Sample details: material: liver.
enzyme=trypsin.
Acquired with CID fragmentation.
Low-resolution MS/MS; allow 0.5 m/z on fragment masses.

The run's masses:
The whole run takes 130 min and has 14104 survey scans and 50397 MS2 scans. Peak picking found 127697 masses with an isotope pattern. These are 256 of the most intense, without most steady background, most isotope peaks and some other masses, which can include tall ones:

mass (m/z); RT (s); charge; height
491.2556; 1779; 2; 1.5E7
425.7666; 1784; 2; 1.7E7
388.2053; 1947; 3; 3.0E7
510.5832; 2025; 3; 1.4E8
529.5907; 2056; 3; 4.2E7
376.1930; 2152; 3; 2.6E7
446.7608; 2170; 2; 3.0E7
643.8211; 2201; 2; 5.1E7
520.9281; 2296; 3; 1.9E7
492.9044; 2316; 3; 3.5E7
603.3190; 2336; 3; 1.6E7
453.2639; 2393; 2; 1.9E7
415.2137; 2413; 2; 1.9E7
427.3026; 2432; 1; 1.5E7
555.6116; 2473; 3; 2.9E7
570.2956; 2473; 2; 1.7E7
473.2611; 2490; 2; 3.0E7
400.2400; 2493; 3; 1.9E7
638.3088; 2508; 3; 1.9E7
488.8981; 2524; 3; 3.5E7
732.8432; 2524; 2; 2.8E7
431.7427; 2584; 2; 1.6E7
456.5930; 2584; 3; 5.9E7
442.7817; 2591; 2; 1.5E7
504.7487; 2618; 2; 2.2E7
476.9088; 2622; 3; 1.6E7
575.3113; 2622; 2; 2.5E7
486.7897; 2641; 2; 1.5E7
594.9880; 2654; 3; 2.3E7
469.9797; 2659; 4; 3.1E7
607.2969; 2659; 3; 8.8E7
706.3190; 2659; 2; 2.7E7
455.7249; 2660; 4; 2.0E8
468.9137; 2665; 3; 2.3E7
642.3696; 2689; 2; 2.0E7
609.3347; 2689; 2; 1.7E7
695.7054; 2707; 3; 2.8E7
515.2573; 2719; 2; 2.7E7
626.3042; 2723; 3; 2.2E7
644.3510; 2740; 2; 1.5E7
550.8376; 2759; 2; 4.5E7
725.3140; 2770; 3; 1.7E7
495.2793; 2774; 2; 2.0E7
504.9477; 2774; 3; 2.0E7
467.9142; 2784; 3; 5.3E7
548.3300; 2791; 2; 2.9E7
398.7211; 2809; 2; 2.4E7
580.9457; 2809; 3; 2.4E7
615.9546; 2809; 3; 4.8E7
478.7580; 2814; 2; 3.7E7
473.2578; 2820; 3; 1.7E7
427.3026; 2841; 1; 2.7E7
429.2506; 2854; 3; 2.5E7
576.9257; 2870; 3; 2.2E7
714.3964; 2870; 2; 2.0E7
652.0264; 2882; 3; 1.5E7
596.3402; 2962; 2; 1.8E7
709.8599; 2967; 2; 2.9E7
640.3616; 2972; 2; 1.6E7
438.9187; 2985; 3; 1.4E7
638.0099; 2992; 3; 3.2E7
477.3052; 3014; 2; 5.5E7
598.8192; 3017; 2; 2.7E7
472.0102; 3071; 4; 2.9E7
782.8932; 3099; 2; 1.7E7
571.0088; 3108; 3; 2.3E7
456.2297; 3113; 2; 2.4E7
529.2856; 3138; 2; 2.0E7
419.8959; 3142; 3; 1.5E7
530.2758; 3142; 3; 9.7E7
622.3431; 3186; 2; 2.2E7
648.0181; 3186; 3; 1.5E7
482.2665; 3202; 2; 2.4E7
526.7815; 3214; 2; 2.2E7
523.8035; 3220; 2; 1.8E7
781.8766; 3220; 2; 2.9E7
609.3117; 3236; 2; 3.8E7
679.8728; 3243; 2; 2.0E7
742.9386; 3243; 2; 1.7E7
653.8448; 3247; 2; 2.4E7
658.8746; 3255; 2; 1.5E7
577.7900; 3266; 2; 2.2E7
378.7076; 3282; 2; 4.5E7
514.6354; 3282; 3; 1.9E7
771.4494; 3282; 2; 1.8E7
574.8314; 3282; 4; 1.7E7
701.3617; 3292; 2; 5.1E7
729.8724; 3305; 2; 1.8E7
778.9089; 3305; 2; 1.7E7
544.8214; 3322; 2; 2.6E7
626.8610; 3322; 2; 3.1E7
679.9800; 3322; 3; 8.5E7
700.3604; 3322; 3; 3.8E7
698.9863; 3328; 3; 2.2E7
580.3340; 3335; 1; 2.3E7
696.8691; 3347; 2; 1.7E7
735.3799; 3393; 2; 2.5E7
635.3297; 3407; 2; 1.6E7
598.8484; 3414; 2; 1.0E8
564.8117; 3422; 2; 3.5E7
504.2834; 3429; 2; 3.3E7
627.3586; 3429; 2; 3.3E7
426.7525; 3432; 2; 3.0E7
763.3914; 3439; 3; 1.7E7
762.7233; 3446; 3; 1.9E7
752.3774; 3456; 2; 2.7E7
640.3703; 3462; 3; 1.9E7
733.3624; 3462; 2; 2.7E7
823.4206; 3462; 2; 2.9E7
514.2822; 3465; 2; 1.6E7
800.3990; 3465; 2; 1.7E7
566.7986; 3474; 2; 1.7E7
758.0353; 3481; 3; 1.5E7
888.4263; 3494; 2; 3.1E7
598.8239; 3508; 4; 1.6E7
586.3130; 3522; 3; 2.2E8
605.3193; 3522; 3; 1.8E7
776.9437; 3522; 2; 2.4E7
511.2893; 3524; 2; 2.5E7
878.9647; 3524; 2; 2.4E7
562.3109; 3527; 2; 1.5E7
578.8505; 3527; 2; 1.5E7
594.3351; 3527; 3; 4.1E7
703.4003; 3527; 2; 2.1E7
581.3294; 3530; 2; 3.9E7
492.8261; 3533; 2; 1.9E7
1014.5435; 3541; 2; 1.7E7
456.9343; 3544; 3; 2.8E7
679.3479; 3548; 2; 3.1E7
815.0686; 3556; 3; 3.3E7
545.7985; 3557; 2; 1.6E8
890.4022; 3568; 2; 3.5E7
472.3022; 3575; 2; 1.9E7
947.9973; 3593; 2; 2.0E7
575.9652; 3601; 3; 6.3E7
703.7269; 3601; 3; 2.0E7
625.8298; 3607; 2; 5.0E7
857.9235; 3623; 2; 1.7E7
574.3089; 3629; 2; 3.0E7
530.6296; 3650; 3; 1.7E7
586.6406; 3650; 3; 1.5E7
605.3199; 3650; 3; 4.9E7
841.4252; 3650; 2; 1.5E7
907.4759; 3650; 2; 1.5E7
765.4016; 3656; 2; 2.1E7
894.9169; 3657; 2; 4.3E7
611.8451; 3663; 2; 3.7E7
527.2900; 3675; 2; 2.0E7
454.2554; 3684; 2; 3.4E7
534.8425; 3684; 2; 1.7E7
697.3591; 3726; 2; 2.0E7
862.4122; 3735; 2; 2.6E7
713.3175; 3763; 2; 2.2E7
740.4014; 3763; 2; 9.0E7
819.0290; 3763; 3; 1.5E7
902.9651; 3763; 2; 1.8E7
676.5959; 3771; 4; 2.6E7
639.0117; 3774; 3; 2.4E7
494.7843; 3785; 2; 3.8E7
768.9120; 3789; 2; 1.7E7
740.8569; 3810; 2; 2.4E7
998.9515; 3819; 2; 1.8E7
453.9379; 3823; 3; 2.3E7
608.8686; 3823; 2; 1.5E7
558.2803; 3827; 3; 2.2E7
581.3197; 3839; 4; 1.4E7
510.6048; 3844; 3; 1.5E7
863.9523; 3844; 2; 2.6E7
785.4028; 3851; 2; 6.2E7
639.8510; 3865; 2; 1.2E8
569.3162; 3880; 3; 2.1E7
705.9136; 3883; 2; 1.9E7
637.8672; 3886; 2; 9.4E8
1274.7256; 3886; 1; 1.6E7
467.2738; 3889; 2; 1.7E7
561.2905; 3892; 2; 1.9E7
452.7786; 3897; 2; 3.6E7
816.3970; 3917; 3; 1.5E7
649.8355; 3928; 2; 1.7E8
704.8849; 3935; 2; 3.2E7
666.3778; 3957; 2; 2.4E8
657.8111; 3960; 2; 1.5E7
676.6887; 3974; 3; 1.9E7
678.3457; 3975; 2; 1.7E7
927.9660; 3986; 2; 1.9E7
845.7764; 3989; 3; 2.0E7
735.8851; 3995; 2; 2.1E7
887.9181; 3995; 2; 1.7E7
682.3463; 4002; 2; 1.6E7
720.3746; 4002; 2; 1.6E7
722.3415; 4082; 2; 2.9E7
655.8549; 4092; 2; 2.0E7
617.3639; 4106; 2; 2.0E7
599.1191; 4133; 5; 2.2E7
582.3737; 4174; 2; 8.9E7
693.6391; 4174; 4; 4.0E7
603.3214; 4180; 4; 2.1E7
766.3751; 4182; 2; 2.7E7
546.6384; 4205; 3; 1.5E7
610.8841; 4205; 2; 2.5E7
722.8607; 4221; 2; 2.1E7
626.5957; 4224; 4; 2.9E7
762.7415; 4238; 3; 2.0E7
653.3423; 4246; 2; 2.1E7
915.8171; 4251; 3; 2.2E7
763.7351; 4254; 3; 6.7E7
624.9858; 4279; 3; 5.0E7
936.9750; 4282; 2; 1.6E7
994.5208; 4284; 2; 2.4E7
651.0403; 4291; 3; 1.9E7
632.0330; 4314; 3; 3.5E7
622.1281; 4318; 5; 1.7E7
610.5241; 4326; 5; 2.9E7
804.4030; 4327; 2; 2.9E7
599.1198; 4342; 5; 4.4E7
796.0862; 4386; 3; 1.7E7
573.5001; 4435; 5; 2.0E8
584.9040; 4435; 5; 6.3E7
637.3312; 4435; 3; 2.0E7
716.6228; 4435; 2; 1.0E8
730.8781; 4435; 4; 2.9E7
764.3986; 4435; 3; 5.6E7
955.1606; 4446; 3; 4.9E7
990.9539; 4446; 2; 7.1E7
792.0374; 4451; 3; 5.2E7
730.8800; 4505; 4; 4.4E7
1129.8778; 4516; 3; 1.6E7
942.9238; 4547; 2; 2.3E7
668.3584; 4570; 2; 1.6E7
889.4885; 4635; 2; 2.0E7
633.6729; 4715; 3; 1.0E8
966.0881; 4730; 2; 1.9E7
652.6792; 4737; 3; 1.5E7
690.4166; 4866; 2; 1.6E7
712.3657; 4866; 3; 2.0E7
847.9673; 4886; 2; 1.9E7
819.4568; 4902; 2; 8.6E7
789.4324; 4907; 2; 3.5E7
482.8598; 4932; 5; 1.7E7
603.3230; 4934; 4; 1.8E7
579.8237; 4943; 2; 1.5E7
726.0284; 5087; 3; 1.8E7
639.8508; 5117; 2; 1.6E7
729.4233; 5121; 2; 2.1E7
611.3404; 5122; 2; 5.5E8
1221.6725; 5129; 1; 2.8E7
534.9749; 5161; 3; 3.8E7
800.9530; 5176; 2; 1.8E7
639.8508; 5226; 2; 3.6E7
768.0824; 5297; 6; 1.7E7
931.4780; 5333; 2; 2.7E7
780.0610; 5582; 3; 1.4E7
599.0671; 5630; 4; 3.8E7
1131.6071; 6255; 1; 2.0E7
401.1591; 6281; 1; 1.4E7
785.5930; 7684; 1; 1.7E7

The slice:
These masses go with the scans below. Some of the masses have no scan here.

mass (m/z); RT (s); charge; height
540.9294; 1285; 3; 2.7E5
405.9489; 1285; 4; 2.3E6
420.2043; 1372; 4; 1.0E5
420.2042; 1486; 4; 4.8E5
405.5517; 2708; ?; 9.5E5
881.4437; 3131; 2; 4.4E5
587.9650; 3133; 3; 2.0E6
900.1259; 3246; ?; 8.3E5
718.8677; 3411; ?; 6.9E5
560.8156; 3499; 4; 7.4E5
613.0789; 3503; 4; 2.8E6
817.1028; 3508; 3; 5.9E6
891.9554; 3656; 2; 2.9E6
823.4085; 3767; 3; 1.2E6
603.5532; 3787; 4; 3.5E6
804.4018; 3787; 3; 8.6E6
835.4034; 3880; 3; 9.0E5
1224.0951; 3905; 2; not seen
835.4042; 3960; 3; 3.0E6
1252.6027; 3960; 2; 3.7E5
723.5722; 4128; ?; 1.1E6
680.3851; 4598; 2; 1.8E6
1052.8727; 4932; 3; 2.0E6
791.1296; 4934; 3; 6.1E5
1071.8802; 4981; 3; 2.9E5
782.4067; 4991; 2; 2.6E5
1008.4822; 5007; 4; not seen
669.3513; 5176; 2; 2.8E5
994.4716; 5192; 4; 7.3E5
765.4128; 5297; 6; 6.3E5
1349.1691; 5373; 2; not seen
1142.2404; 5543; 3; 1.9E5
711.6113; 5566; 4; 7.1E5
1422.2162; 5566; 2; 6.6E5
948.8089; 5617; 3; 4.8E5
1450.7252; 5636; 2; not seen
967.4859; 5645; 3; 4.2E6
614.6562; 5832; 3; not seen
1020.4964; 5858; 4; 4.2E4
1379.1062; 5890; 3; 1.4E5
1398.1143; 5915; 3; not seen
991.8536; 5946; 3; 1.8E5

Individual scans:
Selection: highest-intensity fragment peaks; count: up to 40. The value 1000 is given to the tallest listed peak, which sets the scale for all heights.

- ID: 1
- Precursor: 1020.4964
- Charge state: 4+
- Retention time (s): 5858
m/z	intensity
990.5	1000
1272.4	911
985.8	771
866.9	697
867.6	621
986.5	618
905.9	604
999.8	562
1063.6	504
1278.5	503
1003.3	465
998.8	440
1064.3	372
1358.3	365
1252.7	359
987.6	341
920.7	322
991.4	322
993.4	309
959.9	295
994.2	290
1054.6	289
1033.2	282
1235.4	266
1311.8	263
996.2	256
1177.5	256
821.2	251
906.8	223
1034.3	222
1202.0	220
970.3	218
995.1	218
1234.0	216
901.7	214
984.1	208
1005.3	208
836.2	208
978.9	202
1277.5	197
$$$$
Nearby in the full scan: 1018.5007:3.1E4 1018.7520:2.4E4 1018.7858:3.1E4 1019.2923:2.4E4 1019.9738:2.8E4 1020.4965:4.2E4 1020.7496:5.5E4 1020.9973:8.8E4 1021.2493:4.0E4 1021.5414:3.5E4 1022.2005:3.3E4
Leading candidate: unknown

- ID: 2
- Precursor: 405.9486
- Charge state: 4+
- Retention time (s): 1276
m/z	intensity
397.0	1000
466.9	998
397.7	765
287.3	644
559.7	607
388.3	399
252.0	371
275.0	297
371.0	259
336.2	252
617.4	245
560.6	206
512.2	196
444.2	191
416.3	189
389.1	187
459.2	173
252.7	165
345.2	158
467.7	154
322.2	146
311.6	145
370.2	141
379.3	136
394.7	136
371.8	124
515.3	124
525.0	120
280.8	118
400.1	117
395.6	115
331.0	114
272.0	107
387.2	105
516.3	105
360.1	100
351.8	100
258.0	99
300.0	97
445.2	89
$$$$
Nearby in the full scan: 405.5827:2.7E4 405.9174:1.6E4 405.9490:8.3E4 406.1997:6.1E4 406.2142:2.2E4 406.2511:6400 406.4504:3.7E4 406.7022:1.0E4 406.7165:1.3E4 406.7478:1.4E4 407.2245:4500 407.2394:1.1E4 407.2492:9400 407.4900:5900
Leading candidate: HHLDGETEEERIR [99%]
Interpreted peaks: 252.0 b4++ | 275.0 b2 | 280.8 b5++ | 287.3 y4++ | 345.2 b6++ | 370.2 b3-H2O | 388.3 b3 | 416.3 y6++ | 444.2 y3 | 466.9 y7++ | 525.0 b9++ | 559.7 y9++ | 617.4 y10++

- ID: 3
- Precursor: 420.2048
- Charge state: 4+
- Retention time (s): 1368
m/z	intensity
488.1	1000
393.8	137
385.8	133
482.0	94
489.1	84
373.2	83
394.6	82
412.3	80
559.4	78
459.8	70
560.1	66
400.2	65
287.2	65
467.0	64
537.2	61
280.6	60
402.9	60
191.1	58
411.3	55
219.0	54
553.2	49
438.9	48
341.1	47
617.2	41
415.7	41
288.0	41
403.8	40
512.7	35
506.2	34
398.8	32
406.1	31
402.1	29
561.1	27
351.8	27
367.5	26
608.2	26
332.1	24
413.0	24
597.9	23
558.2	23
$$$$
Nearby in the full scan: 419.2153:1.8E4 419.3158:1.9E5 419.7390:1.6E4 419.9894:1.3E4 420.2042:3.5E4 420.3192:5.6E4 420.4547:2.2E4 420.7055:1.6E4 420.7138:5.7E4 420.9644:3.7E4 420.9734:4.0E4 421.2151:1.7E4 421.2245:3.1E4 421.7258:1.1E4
Leading candidate: [Carbamidomethyl]-HHLDGETEEERIR [50%]; else HH[Carbamidomethyl]LDGETEEERIR [5%]; else H[Carbamidomethyl]HLDGETEEERIR [5%]
The fragments leave the site open.
Interpreted peaks (best match): 332.1 b2

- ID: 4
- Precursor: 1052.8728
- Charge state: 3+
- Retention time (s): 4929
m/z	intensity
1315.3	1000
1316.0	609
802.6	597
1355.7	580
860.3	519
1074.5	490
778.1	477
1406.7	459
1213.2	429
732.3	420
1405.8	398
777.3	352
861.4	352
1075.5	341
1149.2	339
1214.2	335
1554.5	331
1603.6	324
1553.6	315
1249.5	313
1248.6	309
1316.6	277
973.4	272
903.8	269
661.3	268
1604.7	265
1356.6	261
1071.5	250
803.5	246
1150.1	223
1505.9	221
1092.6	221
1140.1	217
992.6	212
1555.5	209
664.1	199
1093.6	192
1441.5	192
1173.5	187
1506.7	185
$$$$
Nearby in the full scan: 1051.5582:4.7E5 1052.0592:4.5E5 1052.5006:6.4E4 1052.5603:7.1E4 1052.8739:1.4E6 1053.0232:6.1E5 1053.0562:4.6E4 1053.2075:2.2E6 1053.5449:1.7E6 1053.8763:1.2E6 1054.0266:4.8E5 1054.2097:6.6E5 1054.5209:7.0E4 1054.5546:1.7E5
Leading candidate: SSIYGRPGAC[Carbamidomethyl]YIDIPADFVTLQANVTSIK [90%]
Interpreted peaks: 661.3 y6 | 664.1 b6 | 732.3 y7 | 777.3 b14++ | 802.6 y15++ | 860.3 y8 | 973.4 y9 | 992.6 b18++ | 1074.5 y10 | 1075.5 y10 iso1 | 1092.6 b20++ | 1140.1 b21-H2O++ | 1149.2 b21++ | 1173.5 y11 | 1213.2 b22++ | 1248.6 b23++ | 1316.6 y24-NH3++ or y24-H2O++ | 1405.8 b26++ | 1505.9 b28++ | 1553.6 b14 | 1554.5 b14 iso1 | 1603.6 y15 | 1604.7 y15 iso1

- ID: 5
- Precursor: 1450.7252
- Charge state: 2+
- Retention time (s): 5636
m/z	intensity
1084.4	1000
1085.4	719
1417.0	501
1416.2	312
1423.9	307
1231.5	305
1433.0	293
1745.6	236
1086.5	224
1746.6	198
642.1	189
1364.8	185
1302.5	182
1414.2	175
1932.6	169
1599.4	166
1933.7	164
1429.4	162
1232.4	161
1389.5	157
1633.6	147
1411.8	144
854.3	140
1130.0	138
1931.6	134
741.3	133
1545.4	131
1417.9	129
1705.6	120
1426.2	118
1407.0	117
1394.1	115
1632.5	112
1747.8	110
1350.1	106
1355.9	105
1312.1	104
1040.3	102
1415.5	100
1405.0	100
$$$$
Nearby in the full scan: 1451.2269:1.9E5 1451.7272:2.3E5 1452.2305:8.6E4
Leading candidate: [Carbamidomethyl]-DILQDVLDADLSNEAFPFSTHQLVR [85%]
Interpreted peaks: 642.1 b5 | 741.3 b6 | 854.3 b7 | 1040.3 b9 | 1084.4 y9 | 1085.4 y9 iso1 | 1130.0 y20++ | 1231.5 y10 | 1232.4 y10 iso1 | 1302.5 y11 | 1364.8 y24++ | 1632.5 y14 | 1745.6 y15 | 1746.6 y15 iso1 | 1931.6 y17 | 1932.6 y17 iso1

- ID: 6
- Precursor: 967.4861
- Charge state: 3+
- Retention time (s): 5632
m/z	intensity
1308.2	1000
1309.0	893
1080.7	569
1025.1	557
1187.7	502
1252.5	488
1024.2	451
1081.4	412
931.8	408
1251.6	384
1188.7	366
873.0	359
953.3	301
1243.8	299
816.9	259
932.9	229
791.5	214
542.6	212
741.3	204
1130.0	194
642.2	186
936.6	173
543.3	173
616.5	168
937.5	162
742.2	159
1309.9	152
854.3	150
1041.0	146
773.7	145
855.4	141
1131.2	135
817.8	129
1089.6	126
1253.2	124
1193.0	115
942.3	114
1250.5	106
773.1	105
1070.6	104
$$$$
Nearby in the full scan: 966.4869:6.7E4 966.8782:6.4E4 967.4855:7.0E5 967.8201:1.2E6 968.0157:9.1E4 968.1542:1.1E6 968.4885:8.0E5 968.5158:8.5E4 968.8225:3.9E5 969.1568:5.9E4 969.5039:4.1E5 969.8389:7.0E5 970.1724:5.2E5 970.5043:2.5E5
The same neutral mass as scan 5, at another charge and at about the same time. Recurring here: that scan's b5, b6, b7 and y20++.
Leading candidate: [Carbamidomethyl]-DILQDVLDADLSNEAFPFSTHQLVR [55%]; else D[Carbamidomethyl]ILQDVLDADLSNEAFPFSTHQLVR [10%]
The fragments leave the site open.
Interpreted peaks (best match): 616.5 y10++ | 642.2 b5 | 741.3 b6 | 773.7 y13++ | 816.9 y14++ | 854.3 b7 | 1024.2 y18++ | 1080.7 y19++ | 1130.0 y20++ | 1187.7 y21++ | 1251.6 y22++ | 1308.2 y23++

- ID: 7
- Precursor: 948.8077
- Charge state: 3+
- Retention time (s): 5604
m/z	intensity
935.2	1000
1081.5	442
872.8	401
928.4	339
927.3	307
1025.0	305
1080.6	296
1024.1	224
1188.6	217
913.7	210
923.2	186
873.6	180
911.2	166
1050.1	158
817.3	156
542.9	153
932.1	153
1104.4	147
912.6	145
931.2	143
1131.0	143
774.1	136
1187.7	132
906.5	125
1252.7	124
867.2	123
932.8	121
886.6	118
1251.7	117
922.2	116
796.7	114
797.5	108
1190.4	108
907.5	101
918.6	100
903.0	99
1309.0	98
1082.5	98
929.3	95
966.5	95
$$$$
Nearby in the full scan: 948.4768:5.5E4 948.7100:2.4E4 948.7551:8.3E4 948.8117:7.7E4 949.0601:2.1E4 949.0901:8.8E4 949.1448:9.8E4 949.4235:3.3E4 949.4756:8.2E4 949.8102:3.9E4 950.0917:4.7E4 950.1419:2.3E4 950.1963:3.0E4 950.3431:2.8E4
Leading candidate: DILQ[Deamidated]DVLDADLSNEAFPFSTHQLVR [25%]; else DILQDVLDADLSN[Deamidated]EAFPFSTHQLVR [25%]; else DILQDVLDADLSNEAFPFSTHQLVR at M+1 [20%]
Interpreted peaks (best match): 542.9 y9++ | 817.3 y14++ | 922.2 y16-H2O++ | 931.2 y16++ | 966.5 y17++ or b9-H2O | 1024.1 y18++ | 1080.6 y19++ | 1081.5 b10-H2O | 1187.7 y21++ | 1309.0 y23++

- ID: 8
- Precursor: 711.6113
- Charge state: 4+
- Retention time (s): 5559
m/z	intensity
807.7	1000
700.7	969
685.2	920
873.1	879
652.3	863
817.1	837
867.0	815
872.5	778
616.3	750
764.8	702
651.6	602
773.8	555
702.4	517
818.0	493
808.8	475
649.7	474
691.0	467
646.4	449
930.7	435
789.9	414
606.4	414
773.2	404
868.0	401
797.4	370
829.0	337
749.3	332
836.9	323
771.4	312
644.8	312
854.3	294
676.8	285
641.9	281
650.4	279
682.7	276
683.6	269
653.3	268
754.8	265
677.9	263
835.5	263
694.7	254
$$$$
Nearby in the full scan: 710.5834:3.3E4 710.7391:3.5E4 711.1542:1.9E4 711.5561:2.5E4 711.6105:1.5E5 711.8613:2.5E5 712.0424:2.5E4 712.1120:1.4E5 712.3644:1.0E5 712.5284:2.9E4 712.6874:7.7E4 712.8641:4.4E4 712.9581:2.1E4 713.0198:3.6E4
Leading candidate: DILQDVLDADLSNEAFPFSTHQLVR [90%]
Interpreted peaks: 652.3 y5 | 653.3 y5 iso1 | 771.4 b14++ | 797.4 b7 | 817.1 y14++

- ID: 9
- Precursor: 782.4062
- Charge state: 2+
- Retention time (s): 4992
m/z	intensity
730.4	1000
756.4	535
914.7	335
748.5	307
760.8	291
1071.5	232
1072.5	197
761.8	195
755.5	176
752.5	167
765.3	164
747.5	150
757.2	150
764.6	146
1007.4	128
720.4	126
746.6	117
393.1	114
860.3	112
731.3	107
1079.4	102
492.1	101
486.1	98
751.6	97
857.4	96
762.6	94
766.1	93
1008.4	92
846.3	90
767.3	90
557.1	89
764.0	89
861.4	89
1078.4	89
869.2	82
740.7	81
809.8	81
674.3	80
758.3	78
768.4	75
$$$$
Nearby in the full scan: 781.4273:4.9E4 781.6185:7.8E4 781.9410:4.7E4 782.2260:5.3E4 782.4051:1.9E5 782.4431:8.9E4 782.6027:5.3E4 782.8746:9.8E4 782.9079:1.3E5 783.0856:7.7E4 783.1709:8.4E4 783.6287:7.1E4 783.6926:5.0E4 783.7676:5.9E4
Leading candidate: [Carbamidomethyl]-AEEVAFWTELLAK [30%]
Interpreted peaks: 486.1 b4 | 557.1 b5 | 674.3 y6 | 860.3 y7 | 1007.4 y8 | 1008.4 y8 iso1 | 1078.4 y9

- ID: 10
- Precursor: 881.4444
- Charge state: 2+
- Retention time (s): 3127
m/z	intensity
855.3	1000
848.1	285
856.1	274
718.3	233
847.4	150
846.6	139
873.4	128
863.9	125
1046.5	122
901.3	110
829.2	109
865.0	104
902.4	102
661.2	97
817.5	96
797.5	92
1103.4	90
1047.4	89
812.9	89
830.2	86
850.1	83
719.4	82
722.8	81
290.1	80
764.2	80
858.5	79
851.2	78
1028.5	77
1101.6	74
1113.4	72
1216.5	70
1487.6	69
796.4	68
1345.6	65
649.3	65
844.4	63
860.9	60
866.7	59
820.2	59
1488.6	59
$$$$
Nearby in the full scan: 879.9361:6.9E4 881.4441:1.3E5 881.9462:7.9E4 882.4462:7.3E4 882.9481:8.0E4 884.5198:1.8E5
Leading candidate: [Carbamidomethyl]-LFVEDSIHDQFVQK [85%]
Interpreted peaks: 290.1 a2 | 649.3 y5 | 661.2 b5 | 722.8 y12++ | 764.2 y6 | 796.4 y13++ | 901.3 y7 | 1101.6 y9 | 1113.4 b9 | 1216.5 y10 | 1345.6 y11 | 1487.6 b12 | 1488.6 b12 iso1

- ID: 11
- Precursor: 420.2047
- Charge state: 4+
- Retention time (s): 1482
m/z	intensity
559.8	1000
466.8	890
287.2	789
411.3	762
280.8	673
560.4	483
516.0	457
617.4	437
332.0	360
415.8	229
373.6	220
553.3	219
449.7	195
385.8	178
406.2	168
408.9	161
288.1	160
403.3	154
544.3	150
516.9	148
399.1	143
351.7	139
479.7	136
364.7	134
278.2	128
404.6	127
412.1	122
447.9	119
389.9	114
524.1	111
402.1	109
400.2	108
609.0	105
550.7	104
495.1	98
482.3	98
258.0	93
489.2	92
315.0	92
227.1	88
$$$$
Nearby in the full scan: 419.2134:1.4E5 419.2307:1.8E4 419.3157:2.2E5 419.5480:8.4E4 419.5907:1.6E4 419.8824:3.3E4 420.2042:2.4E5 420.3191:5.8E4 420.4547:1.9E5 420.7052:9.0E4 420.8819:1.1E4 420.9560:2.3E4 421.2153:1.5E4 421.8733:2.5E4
Against scan 2, the neutral mass is about 57.02 Da heavier. Shared peaks include scan 2's y4++, y7++ and y9++. Shifted by that mass, divided by the ion's charge: scan 2's b2 to 332.0, b4++ to 280.8, b9++ to 553.3.
Leading candidate: [Carbamidomethyl]-HHLDGETEEERIR [70%]; else HH[Carbamidomethyl]LDGETEEERIR [10%]; else H[Carbamidomethyl]HLDGETEEERIR [10%]
The fragments leave the site open.
Interpreted peaks (best match): 280.8 b4++ | 287.2 y4++ | 332.0 b2 | 373.6 b6++ or y9+++ | 466.8 y7++ | 553.3 b9++ | 559.8 y9++ | 617.4 y10++ or b5

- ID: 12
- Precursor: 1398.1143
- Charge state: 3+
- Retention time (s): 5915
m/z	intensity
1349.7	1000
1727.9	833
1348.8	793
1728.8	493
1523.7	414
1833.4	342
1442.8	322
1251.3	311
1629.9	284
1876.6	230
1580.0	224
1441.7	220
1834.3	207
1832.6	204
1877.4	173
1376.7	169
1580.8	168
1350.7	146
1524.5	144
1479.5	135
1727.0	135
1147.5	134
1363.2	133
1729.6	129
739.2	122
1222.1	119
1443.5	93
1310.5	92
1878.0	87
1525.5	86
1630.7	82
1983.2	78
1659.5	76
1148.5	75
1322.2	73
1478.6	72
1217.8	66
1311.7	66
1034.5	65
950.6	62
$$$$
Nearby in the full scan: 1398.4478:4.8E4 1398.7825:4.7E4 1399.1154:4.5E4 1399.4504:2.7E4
Leading candidate: [Carbamidomethyl]-VADVSPIPVVLYSVPANTGLELPVDAVVTLSQHPNIIGLK [35%]
Interpreted peaks: 739.2 b7 | 1034.5 b10 | 1147.5 b11 | 1148.5 b11 iso1 | 1222.1 y35+++ | 1251.3 y36+++ | 1310.5 b12 | 1311.7 b12 iso1 | 1348.8 y26++ | 1441.7 y28++ | 1523.7 y29++ | 1580.0 y30++ | 1727.9 y33++ | 1832.6 y35++ | 1876.6 y36++ | 1983.2 y38++

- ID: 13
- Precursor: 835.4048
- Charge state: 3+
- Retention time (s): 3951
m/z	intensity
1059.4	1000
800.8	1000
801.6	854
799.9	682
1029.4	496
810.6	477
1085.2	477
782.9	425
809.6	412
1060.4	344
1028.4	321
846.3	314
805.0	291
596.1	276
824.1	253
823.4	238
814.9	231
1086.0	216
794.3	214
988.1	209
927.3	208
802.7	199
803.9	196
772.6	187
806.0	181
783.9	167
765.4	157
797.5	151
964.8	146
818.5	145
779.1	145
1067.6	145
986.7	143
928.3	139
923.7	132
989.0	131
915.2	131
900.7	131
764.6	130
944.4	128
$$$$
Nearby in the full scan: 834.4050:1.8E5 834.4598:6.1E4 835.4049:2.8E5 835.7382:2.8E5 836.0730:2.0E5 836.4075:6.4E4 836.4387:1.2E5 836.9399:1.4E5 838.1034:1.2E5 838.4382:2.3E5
Leading candidate: [Carbamidomethyl]-DYLTTYYSFHSGPVAEQEIVK [30%]; else D[Carbamidomethyl]YLTTYYSFHSGPVAEQEIVK [5%]
The fragments leave the site open.
Interpreted peaks (best match): 764.6 y14++ | 846.3 y15++ | 927.3 y16++ | 1028.4 y18++ | 1085.2 y19++

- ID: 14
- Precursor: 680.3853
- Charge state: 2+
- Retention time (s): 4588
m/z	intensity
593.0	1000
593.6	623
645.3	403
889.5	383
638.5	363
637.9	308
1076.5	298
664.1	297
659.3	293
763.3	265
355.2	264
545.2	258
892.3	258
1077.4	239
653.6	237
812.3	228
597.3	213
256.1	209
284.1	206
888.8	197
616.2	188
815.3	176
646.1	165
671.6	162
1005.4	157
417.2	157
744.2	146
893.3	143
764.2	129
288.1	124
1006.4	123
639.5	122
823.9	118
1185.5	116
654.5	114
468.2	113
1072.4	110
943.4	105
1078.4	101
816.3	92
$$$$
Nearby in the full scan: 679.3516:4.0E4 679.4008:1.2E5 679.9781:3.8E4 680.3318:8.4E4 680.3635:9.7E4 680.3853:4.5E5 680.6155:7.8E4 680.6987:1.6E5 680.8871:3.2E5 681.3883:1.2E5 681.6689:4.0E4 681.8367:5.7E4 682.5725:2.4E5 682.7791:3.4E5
Leading candidate: [Carbamidomethyl]-LLALEFAQELR [70%]
Interpreted peaks: 256.1 a2 | 284.1 b2 | 288.1 y2 | 355.2 b3 | 417.2 y3 | 468.2 b4 | 545.2 y4 | 597.3 b5 | 616.2 y5 | 671.6 p-H2O++ | 744.2 b6 | 763.3 y6 | 764.2 y6 iso1 | 815.3 b7 | 816.3 b7 iso1 | 892.3 y7 | 893.3 y7 iso1 | 943.4 b8 | 1005.4 y8 | 1006.4 y8 iso1 | 1072.4 b9 | 1076.5 y9 | 1077.4 y9 iso1 | 1185.5 b10

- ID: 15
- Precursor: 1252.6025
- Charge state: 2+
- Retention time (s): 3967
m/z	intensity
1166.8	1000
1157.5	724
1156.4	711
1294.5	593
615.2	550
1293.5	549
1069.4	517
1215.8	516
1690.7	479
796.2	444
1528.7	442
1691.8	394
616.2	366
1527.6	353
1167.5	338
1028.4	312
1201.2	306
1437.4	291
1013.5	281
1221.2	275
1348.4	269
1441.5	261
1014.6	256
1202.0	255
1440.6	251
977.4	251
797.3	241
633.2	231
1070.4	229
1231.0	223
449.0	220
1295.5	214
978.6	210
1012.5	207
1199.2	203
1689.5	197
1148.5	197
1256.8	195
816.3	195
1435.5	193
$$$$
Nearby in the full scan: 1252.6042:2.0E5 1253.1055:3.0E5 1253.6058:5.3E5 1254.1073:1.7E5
Leading candidate: [Carbamidomethyl]-DYLTTYYSFHSGPVAEQEIVK [65%]; else D[Carbamidomethyl]YLTTYYSFHSGPVAEQEIVK [20%]
The fragments leave the site open.
Interpreted peaks (best match): 449.0 b3 | 616.2 y5 | 633.2 b5-H2O | 796.2 b6-H2O | 797.3 b6-H2O iso1 | 816.3 y7 | 977.4 b7 | 1012.5 y9 | 1028.4 y18++ | 1069.4 y10 | 1070.4 y10 iso1 | 1156.4 y11 | 1166.8 y20++ | 1293.5 y12 | 1348.4 b10 | 1435.5 b11 | 1440.6 y13 | 1441.5 y13 iso1 | 1527.6 y14 | 1690.7 y15 | 1691.8 y15 iso1

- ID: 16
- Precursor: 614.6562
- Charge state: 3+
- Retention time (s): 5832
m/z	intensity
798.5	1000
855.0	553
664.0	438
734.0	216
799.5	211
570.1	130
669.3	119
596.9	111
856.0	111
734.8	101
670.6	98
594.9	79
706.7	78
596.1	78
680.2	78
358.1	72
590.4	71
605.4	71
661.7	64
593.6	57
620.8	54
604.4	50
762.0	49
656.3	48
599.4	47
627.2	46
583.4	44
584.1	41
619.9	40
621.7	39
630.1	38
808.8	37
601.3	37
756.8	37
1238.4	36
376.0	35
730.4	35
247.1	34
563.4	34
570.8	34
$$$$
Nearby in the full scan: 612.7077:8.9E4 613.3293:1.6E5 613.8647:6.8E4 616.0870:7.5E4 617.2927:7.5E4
Leading candidate: ADIALVELLYHVEELD [90%]
Interpreted peaks: 247.1 y2 | 358.1 y3-H2O | 376.0 y3 | 583.4 b6 | 604.4 y5 | 619.9 b11++ | 669.3 b12++ | 734.0 b13++ | 798.5 b14++ | 855.0 b15++

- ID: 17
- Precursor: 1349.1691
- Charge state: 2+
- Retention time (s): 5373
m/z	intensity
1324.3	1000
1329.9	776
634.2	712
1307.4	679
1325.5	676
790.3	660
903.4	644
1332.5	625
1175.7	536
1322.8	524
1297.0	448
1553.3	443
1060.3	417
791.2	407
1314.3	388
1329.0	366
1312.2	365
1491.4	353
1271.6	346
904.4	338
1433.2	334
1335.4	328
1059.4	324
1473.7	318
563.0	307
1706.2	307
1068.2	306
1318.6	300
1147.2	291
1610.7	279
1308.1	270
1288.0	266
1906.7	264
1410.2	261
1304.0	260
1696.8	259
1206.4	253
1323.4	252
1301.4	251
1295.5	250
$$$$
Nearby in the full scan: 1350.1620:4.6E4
Leading candidate: [Carbamidomethyl]-GGYDVEIQNITDEFGVLGVAGPYAR [40%]
Interpreted peaks: 563.0 y5 | 634.2 y6 | 790.3 y8 | 903.4 y9 | 904.4 y9 iso1 | 1059.4 y11 | 1206.4 y12 | 1335.4 y13 | 1491.4 b13 | 1906.7 y18

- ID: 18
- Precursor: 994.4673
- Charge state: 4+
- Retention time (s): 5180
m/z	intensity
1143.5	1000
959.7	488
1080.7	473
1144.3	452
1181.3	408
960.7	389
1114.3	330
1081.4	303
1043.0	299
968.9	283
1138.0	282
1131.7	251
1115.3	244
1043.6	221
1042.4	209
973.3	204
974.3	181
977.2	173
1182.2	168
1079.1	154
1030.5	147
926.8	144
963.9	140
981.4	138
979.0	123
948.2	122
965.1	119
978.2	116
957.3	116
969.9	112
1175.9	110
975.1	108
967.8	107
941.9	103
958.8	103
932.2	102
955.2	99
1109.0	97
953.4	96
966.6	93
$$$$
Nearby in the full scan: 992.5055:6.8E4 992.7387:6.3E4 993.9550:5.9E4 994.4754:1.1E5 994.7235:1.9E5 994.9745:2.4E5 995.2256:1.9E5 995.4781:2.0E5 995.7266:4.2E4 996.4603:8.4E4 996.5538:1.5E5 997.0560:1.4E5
Leading candidate: no peptide assigned

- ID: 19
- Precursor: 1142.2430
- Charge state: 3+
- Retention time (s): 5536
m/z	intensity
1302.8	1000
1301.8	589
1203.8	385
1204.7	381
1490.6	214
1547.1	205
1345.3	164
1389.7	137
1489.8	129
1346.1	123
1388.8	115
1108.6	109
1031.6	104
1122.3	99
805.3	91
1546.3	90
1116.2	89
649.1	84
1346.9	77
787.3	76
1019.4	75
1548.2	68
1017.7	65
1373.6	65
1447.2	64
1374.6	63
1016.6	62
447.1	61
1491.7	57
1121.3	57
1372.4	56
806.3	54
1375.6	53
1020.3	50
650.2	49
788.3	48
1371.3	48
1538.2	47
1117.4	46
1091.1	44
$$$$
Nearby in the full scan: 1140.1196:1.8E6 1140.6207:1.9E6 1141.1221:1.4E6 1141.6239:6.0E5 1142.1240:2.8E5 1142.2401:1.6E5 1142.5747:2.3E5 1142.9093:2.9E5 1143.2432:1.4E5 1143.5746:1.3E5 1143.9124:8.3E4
Leading candidate: [Carbamidomethyl]-YILSDSSPVPEFPLAYLTSENRDVWAELR [35%]
Interpreted peaks: 447.1 b3 | 649.1 b5 | 805.3 b7-H2O | 806.3 b7-H2O iso1 | 1019.4 b9 | 1020.3 b9 iso1 | 1031.6 y27+++ | 1116.2 b10 | 1117.4 b10 iso1 | 1203.8 y20++ | 1301.8 y22++ | 1345.3 y23++ | 1388.8 y24++ | 1489.8 y26++ | 1546.3 y27++

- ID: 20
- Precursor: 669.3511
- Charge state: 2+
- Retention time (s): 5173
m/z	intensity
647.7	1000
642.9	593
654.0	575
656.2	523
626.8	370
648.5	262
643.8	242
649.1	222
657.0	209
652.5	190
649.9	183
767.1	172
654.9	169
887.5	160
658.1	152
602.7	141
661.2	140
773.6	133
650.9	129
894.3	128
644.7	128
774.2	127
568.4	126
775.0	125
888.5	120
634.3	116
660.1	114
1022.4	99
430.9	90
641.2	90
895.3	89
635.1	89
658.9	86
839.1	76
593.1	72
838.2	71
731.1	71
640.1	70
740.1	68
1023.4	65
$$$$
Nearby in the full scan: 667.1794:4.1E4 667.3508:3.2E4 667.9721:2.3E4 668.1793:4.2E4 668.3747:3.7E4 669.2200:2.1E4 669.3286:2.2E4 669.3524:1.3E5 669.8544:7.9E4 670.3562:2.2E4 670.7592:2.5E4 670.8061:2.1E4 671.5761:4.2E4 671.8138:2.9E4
Leading candidate: N[Deamidated]SIQDITSALFK [40%]; else NSIQ[Deamidated]DITSALFK [5%]
The fragments leave the site open.
Interpreted peaks (best match): 568.4 y10++ | 648.5 y6-H2O | 894.3 y8 | 895.3 y8 iso1 | 1022.4 y9 | 1023.4 y9 iso1

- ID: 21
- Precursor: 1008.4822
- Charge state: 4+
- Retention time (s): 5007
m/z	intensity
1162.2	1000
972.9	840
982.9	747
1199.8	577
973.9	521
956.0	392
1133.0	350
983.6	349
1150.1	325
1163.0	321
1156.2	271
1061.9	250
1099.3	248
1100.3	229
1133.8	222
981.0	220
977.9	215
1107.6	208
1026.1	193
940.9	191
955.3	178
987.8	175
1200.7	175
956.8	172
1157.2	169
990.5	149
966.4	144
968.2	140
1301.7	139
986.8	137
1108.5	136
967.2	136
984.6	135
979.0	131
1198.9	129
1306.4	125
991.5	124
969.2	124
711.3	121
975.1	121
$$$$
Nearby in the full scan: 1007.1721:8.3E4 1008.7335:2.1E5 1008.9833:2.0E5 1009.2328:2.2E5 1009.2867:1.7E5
Leading candidate: ASLYLSTNNGNMYTSSLYGC[Carbamidomethyl]LASLLSHH[Carbamidomethyl]SAQELAGSR [15%]; else ASLYLSTNNGNMYTSSLYGC[Carbamidomethyl]LASLLSH[Carbamidomethyl]HSAQELAGSR [15%]; else ASLYLSTNNGNMYTSSLYGC[Carbamidomethyl]LASLLSHHSAQE[Carbamidomethyl]LAGSR [5%]
The fragments leave the site open.
Interpreted peaks (best match): 966.4 y26+++ | 1026.1 y19++ | 1107.6 y20++ or a11 | 1133.0 y31+++ | 1162.2 y32+++ | 1199.8 y33+++ | 1301.7 y24++

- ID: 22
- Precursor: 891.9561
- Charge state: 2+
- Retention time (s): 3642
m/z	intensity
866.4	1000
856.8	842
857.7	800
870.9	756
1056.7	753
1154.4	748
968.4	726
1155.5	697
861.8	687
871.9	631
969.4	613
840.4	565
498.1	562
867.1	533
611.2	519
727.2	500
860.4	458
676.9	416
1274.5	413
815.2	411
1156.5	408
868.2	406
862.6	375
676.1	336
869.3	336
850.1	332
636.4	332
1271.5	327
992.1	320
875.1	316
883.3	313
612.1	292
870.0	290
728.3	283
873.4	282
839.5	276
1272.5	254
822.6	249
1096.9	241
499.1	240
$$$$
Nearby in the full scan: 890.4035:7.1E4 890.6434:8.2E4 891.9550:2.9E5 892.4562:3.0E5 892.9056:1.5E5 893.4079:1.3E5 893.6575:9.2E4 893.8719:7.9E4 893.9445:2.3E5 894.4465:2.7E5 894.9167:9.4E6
Leading candidate: [Carbamidomethyl]-LEDTLWAGLTDQHVK [30%]
Interpreted peaks: 498.1 b4-H2O | 499.1 b4-H2O iso1 | 611.2 b5-H2O | 727.2 y6 | 728.3 y6 iso1 | 815.2 b6 | 840.4 y7 | 968.4 y9 | 1154.4 y10

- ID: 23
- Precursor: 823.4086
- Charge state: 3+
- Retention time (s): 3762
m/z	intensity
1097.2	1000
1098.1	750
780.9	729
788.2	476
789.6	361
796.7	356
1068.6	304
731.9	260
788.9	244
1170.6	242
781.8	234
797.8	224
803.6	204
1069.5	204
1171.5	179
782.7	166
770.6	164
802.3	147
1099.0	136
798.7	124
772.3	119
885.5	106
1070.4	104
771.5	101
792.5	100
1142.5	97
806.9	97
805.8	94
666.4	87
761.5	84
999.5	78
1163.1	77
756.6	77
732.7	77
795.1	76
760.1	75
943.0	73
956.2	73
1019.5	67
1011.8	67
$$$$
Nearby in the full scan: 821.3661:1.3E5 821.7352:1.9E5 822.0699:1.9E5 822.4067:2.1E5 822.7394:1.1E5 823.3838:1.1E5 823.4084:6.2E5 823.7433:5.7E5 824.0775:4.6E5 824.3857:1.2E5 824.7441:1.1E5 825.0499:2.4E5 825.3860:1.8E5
Leading candidate: no peptide assigned

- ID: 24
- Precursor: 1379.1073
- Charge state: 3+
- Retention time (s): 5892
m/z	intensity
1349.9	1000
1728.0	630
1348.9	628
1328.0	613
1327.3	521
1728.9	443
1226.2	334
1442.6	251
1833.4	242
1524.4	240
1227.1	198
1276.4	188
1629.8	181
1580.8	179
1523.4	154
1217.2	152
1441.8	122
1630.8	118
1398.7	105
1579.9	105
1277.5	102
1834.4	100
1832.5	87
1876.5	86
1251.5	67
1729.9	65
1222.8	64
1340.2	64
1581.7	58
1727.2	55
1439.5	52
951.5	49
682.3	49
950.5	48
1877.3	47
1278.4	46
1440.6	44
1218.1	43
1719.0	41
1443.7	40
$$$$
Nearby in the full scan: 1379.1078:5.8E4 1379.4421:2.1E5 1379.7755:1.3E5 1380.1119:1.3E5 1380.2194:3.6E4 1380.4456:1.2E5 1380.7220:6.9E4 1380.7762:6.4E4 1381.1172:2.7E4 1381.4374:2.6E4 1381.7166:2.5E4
Leading candidate: VADVSPIPVVLYSVPANTGLELPVDAVVTLSQHPNIIGLK [90%]
Interpreted peaks: 682.3 b7 | 1348.9 y26++ | 1349.9 b27-H2O++ | 1398.7 y27++ | 1441.8 y28++ | 1523.4 y29++ | 1579.9 y30++ or a16 | 1629.8 y31++ | 1832.5 y35++ | 1876.5 y36++

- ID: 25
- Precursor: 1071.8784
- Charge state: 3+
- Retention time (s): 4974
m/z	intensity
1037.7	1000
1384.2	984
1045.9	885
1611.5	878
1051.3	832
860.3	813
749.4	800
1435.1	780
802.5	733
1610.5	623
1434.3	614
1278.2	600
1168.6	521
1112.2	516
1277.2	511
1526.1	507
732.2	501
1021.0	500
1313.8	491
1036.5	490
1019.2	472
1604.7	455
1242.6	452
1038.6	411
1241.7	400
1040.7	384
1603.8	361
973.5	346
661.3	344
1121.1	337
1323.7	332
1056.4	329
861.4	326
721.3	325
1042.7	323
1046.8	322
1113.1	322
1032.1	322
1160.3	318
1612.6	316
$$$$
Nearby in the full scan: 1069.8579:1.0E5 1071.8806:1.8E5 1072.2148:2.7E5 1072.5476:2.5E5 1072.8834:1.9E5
Leading candidate: [Carbamidomethyl]-SSIYGRPGAC[Carbamidomethyl]YIDIPADFVTLQANVTSIK [35%]
Interpreted peaks: 661.3 y6 | 721.3 b6 | 732.2 y7 | 749.4 b13++ | 802.5 y15++ | 860.3 y8 | 861.4 y8 iso1 | 973.5 y9 | 1021.0 b18++ | 1121.1 b20++ | 1241.7 b22++ | 1277.2 b23++ | 1434.3 b26++ | 1435.1 y26++ | 1603.8 y15 | 1610.5 b14

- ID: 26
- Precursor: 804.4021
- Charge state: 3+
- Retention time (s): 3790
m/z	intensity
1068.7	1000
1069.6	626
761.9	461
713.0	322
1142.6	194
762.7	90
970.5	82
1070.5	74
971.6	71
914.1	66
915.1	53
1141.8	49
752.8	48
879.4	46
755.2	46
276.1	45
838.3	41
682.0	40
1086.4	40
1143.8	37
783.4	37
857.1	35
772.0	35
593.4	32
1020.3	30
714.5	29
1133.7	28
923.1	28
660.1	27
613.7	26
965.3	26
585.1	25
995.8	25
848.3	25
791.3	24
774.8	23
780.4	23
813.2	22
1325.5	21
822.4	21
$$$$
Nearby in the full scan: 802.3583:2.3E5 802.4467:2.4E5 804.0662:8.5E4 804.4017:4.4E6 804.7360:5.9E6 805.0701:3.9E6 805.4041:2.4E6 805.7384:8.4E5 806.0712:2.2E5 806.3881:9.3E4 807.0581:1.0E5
Leading candidate: KFPVLNPATEEVIC[Carbamidomethyl]HVEEGDK [90%]
Interpreted peaks: 276.1 b2 | 593.4 y10++ | 613.7 b11++ | 713.0 y19+++ | 761.9 y20+++ | 813.2 y7 | 857.1 y15++ | 914.1 y16++ | 970.5 y17++ | 1020.3 y18++ | 1068.7 y19++ | 1086.4 y9

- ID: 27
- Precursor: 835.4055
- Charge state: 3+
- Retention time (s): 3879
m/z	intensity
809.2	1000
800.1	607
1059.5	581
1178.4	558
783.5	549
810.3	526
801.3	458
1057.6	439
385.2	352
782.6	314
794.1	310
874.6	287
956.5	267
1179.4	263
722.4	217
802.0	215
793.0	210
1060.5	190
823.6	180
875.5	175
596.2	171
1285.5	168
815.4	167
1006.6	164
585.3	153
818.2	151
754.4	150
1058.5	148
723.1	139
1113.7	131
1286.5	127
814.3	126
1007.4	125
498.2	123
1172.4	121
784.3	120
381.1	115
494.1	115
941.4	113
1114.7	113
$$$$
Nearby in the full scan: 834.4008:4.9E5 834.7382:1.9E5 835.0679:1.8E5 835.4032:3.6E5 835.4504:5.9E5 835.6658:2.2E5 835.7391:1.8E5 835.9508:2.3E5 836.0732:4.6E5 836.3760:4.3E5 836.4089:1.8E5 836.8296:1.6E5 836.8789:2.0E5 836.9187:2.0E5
Leading candidate: DYLTTYYSFHSGPVAEQE[Carbamidomethyl]IVK [15%]; else DYLTTYYSFHSGPVAE[Carbamidomethyl]QEIVK [15%]; else DYLTTYYSFH[Carbamidomethyl]SGPVAEQEIVK [5%]
The fragments leave the site open.
Interpreted peaks (best match): 793.0 y14++ | 874.6 y15++ | 1006.6 y17++ | 1007.4 b8 | 1113.7 y19++

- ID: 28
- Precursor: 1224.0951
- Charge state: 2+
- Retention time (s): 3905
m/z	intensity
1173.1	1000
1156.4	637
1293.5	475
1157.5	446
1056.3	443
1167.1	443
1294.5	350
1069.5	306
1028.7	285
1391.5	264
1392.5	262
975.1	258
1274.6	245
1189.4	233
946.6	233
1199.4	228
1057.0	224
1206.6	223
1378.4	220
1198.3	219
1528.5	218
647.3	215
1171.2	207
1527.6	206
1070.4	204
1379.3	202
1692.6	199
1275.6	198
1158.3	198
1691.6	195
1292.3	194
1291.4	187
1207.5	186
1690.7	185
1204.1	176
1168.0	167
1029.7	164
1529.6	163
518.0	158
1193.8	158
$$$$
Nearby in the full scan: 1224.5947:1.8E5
Leading candidate: DYLTTYYSFHSGPVAEQEIVK [90%]
Interpreted peaks: 647.3 y12++ | 1069.5 y10 | 1070.4 y10 iso1 | 1156.4 y11 | 1157.5 y11 iso1 | 1291.4 b10 | 1293.5 y12 | 1294.5 y12 iso1 | 1378.4 b11 | 1379.3 b11 iso1 | 1527.6 y14 | 1528.5 y14 iso1 | 1690.7 y15 | 1691.6 y15 iso1

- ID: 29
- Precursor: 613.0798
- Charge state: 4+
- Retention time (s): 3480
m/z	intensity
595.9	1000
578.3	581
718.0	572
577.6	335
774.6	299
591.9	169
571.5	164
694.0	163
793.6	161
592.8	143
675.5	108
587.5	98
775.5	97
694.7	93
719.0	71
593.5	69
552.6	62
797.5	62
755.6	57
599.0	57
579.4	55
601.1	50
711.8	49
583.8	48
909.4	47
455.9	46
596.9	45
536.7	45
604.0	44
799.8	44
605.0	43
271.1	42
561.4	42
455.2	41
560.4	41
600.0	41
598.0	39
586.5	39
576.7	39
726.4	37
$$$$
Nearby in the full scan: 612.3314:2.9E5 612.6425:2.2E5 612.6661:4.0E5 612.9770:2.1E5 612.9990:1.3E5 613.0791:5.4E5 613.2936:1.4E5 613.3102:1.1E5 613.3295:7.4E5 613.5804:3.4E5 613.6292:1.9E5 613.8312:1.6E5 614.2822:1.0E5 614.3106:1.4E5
Leading candidate: AGGLATTGDKDILDIVPTEIH[Carbamidomethyl]QK [25%]; else AGGLATTGDKDILDIVPTE[Carbamidomethyl]IHQK [10%]
The fragments leave the site open.
Interpreted peaks (best match): 561.4 y9++ | 675.5 y11++ | 694.0 y18+++ | 718.0 y19+++ | 726.4 b9-H2O | 774.6 y21+++ | 793.6 y22+++ | 909.4 y7

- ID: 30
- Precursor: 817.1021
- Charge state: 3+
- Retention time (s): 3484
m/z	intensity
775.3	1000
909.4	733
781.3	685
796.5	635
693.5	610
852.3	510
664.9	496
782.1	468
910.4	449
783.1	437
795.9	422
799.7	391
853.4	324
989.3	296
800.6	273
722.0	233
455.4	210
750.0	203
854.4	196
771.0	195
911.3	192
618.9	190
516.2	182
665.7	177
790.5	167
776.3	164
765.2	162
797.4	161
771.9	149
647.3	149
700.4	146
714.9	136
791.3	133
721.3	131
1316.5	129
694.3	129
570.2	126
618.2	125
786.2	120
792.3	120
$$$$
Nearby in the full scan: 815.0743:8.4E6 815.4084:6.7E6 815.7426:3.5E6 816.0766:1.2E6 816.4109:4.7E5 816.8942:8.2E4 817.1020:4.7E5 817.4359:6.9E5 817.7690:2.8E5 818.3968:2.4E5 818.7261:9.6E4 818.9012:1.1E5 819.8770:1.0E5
Leading candidate: AGGLATTGDKDILDIVPTEIH[Carbamidomethyl]QK [25%]; else AGGLATTGDKDILDIVPTE[Carbamidomethyl]IHQK [10%]
The fragments leave the site open.
Interpreted peaks (best match): 455.4 y7++ | 618.9 y10++ | 664.9 b14++ | 721.3 b15++ | 771.0 b16++ | 909.4 y7 | 910.4 y7 iso1

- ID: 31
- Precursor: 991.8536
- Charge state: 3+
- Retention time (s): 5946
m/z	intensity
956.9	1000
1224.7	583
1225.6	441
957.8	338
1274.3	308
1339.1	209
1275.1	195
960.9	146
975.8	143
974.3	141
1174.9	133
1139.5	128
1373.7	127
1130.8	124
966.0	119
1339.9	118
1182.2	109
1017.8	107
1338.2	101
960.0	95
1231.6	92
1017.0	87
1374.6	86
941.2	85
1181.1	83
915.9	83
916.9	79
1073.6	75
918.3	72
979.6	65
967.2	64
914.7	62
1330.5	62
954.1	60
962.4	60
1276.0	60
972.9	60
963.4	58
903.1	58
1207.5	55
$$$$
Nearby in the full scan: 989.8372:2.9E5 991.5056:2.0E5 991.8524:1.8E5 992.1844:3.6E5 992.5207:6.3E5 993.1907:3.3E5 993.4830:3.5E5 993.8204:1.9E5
Leading candidate: NLAQVSTNLLDFEVTALHTVFEEARR [90%]
Interpreted peaks: 903.1 y15++ | 954.1 y25+++ | 960.9 y16++ | 1017.0 y17++ | 1073.6 y18++ | 1130.8 y19++ | 1181.1 y20++ | 1224.7 y21++ | 1274.3 y22++ | 1338.2 y23++ | 1373.7 y24++

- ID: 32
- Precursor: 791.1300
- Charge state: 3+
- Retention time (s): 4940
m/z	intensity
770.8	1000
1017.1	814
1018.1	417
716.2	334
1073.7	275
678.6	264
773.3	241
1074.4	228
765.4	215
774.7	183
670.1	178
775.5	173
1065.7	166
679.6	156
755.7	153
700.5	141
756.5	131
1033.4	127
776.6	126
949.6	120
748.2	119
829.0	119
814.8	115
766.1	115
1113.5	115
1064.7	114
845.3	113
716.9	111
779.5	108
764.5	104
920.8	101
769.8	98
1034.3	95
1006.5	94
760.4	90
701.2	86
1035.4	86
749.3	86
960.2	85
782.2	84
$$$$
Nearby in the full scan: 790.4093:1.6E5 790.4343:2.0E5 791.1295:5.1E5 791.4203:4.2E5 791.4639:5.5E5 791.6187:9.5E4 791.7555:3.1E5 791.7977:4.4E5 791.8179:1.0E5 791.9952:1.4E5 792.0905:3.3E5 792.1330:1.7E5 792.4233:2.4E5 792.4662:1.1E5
Leading candidate: [Carbamidomethyl]-GKLPPGPTPLPIIGNFLQIDVK [30%]
Interpreted peaks: 670.1 b13++ or y12-H2O++ | 755.7 b15++ | 829.0 b16++ | 949.6 b18++ | 960.2 y18++ | 1033.4 y9 | 1034.3 y9 iso1 | 1113.5 b21++

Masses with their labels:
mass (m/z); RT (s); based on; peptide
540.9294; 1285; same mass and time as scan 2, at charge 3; HHLDGETEEERIR
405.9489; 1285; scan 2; HHLDGETEEERIR
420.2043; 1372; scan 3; [Carbamidomethyl]-HHLDGETEEERIR (only a guess)
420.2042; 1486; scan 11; [Carbamidomethyl]-HHLDGETEEERIR (site uncertain)
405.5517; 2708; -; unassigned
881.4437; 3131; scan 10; [Carbamidomethyl]-LFVEDSIHDQFVQK
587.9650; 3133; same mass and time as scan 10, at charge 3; [Carbamidomethyl]-LFVEDSIHDQFVQK
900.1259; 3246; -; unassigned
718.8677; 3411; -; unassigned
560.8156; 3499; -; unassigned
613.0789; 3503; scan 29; AGGLATTGDKDILDIVPTEIH[Carbamidomethyl]QK (only a guess)
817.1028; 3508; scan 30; AGGLATTGDKDILDIVPTEIH[Carbamidomethyl]QK (only a guess)
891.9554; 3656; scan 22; [Carbamidomethyl]-LEDTLWAGLTDQHVK (only a guess)
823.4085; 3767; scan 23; unassigned
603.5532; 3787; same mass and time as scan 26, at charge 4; KFPVLNPATEEVIC[Carbamidomethyl]HVEEGDK
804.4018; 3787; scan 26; KFPVLNPATEEVIC[Carbamidomethyl]HVEEGDK
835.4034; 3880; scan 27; DYLTTYYSFHSGPVAEQE[Carbamidomethyl]IVK (only a guess)
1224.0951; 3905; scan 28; DYLTTYYSFHSGPVAEQEIVK
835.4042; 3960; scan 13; [Carbamidomethyl]-DYLTTYYSFHSGPVAEQEIVK (only a guess)
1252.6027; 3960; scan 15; [Carbamidomethyl]-DYLTTYYSFHSGPVAEQEIVK (site uncertain)
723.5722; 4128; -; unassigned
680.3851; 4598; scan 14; [Carbamidomethyl]-LLALEFAQELR (uncertain)
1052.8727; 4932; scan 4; SSIYGRPGAC[Carbamidomethyl]YIDIPADFVTLQANVTSIK
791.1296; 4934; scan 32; [Carbamidomethyl]-GKLPPGPTPLPIIGNFLQIDVK (only a guess)
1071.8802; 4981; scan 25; [Carbamidomethyl]-SSIYGRPGAC[Carbamidomethyl]YIDIPADFVTLQANVTSIK (only a guess)
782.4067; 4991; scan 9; [Carbamidomethyl]-AEEVAFWTELLAK (only a guess)
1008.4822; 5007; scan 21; ASLYLSTNNGNMYTSSLYGC[Carbamidomethyl]LASLLSHH[Carbamidomethyl]SAQELAGSR (only a guess)
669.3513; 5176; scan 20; N[Deamidated]SIQDITSALFK (only a guess)
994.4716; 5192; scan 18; unassigned
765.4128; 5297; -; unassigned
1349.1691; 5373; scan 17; [Carbamidomethyl]-GGYDVEIQNITDEFGVLGVAGPYAR (only a guess)
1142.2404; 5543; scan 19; [Carbamidomethyl]-YILSDSSPVPEFPLAYLTSENRDVWAELR (only a guess)
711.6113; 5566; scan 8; DILQDVLDADLSNEAFPFSTHQLVR
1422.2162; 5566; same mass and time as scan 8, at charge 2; DILQDVLDADLSNEAFPFSTHQLVR
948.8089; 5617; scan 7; DILQ[Deamidated]DVLDADLSNEAFPFSTHQLVR (only a guess)
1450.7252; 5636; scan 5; [Carbamidomethyl]-DILQDVLDADLSNEAFPFSTHQLVR
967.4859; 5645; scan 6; [Carbamidomethyl]-DILQDVLDADLSNEAFPFSTHQLVR (uncertain)
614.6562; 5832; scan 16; ADIALVELLYHVEELD
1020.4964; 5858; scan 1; unassigned
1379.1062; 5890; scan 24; VADVSPIPVVLYSVPANTGLELPVDAVVTLSQHPNIIGLK
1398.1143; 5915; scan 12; [Carbamidomethyl]-VADVSPIPVVLYSVPANTGLELPVDAVVTLSQHPNIIGLK (only a guess)
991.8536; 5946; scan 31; NLAQVSTNLLDFEVTALHTVFEEARR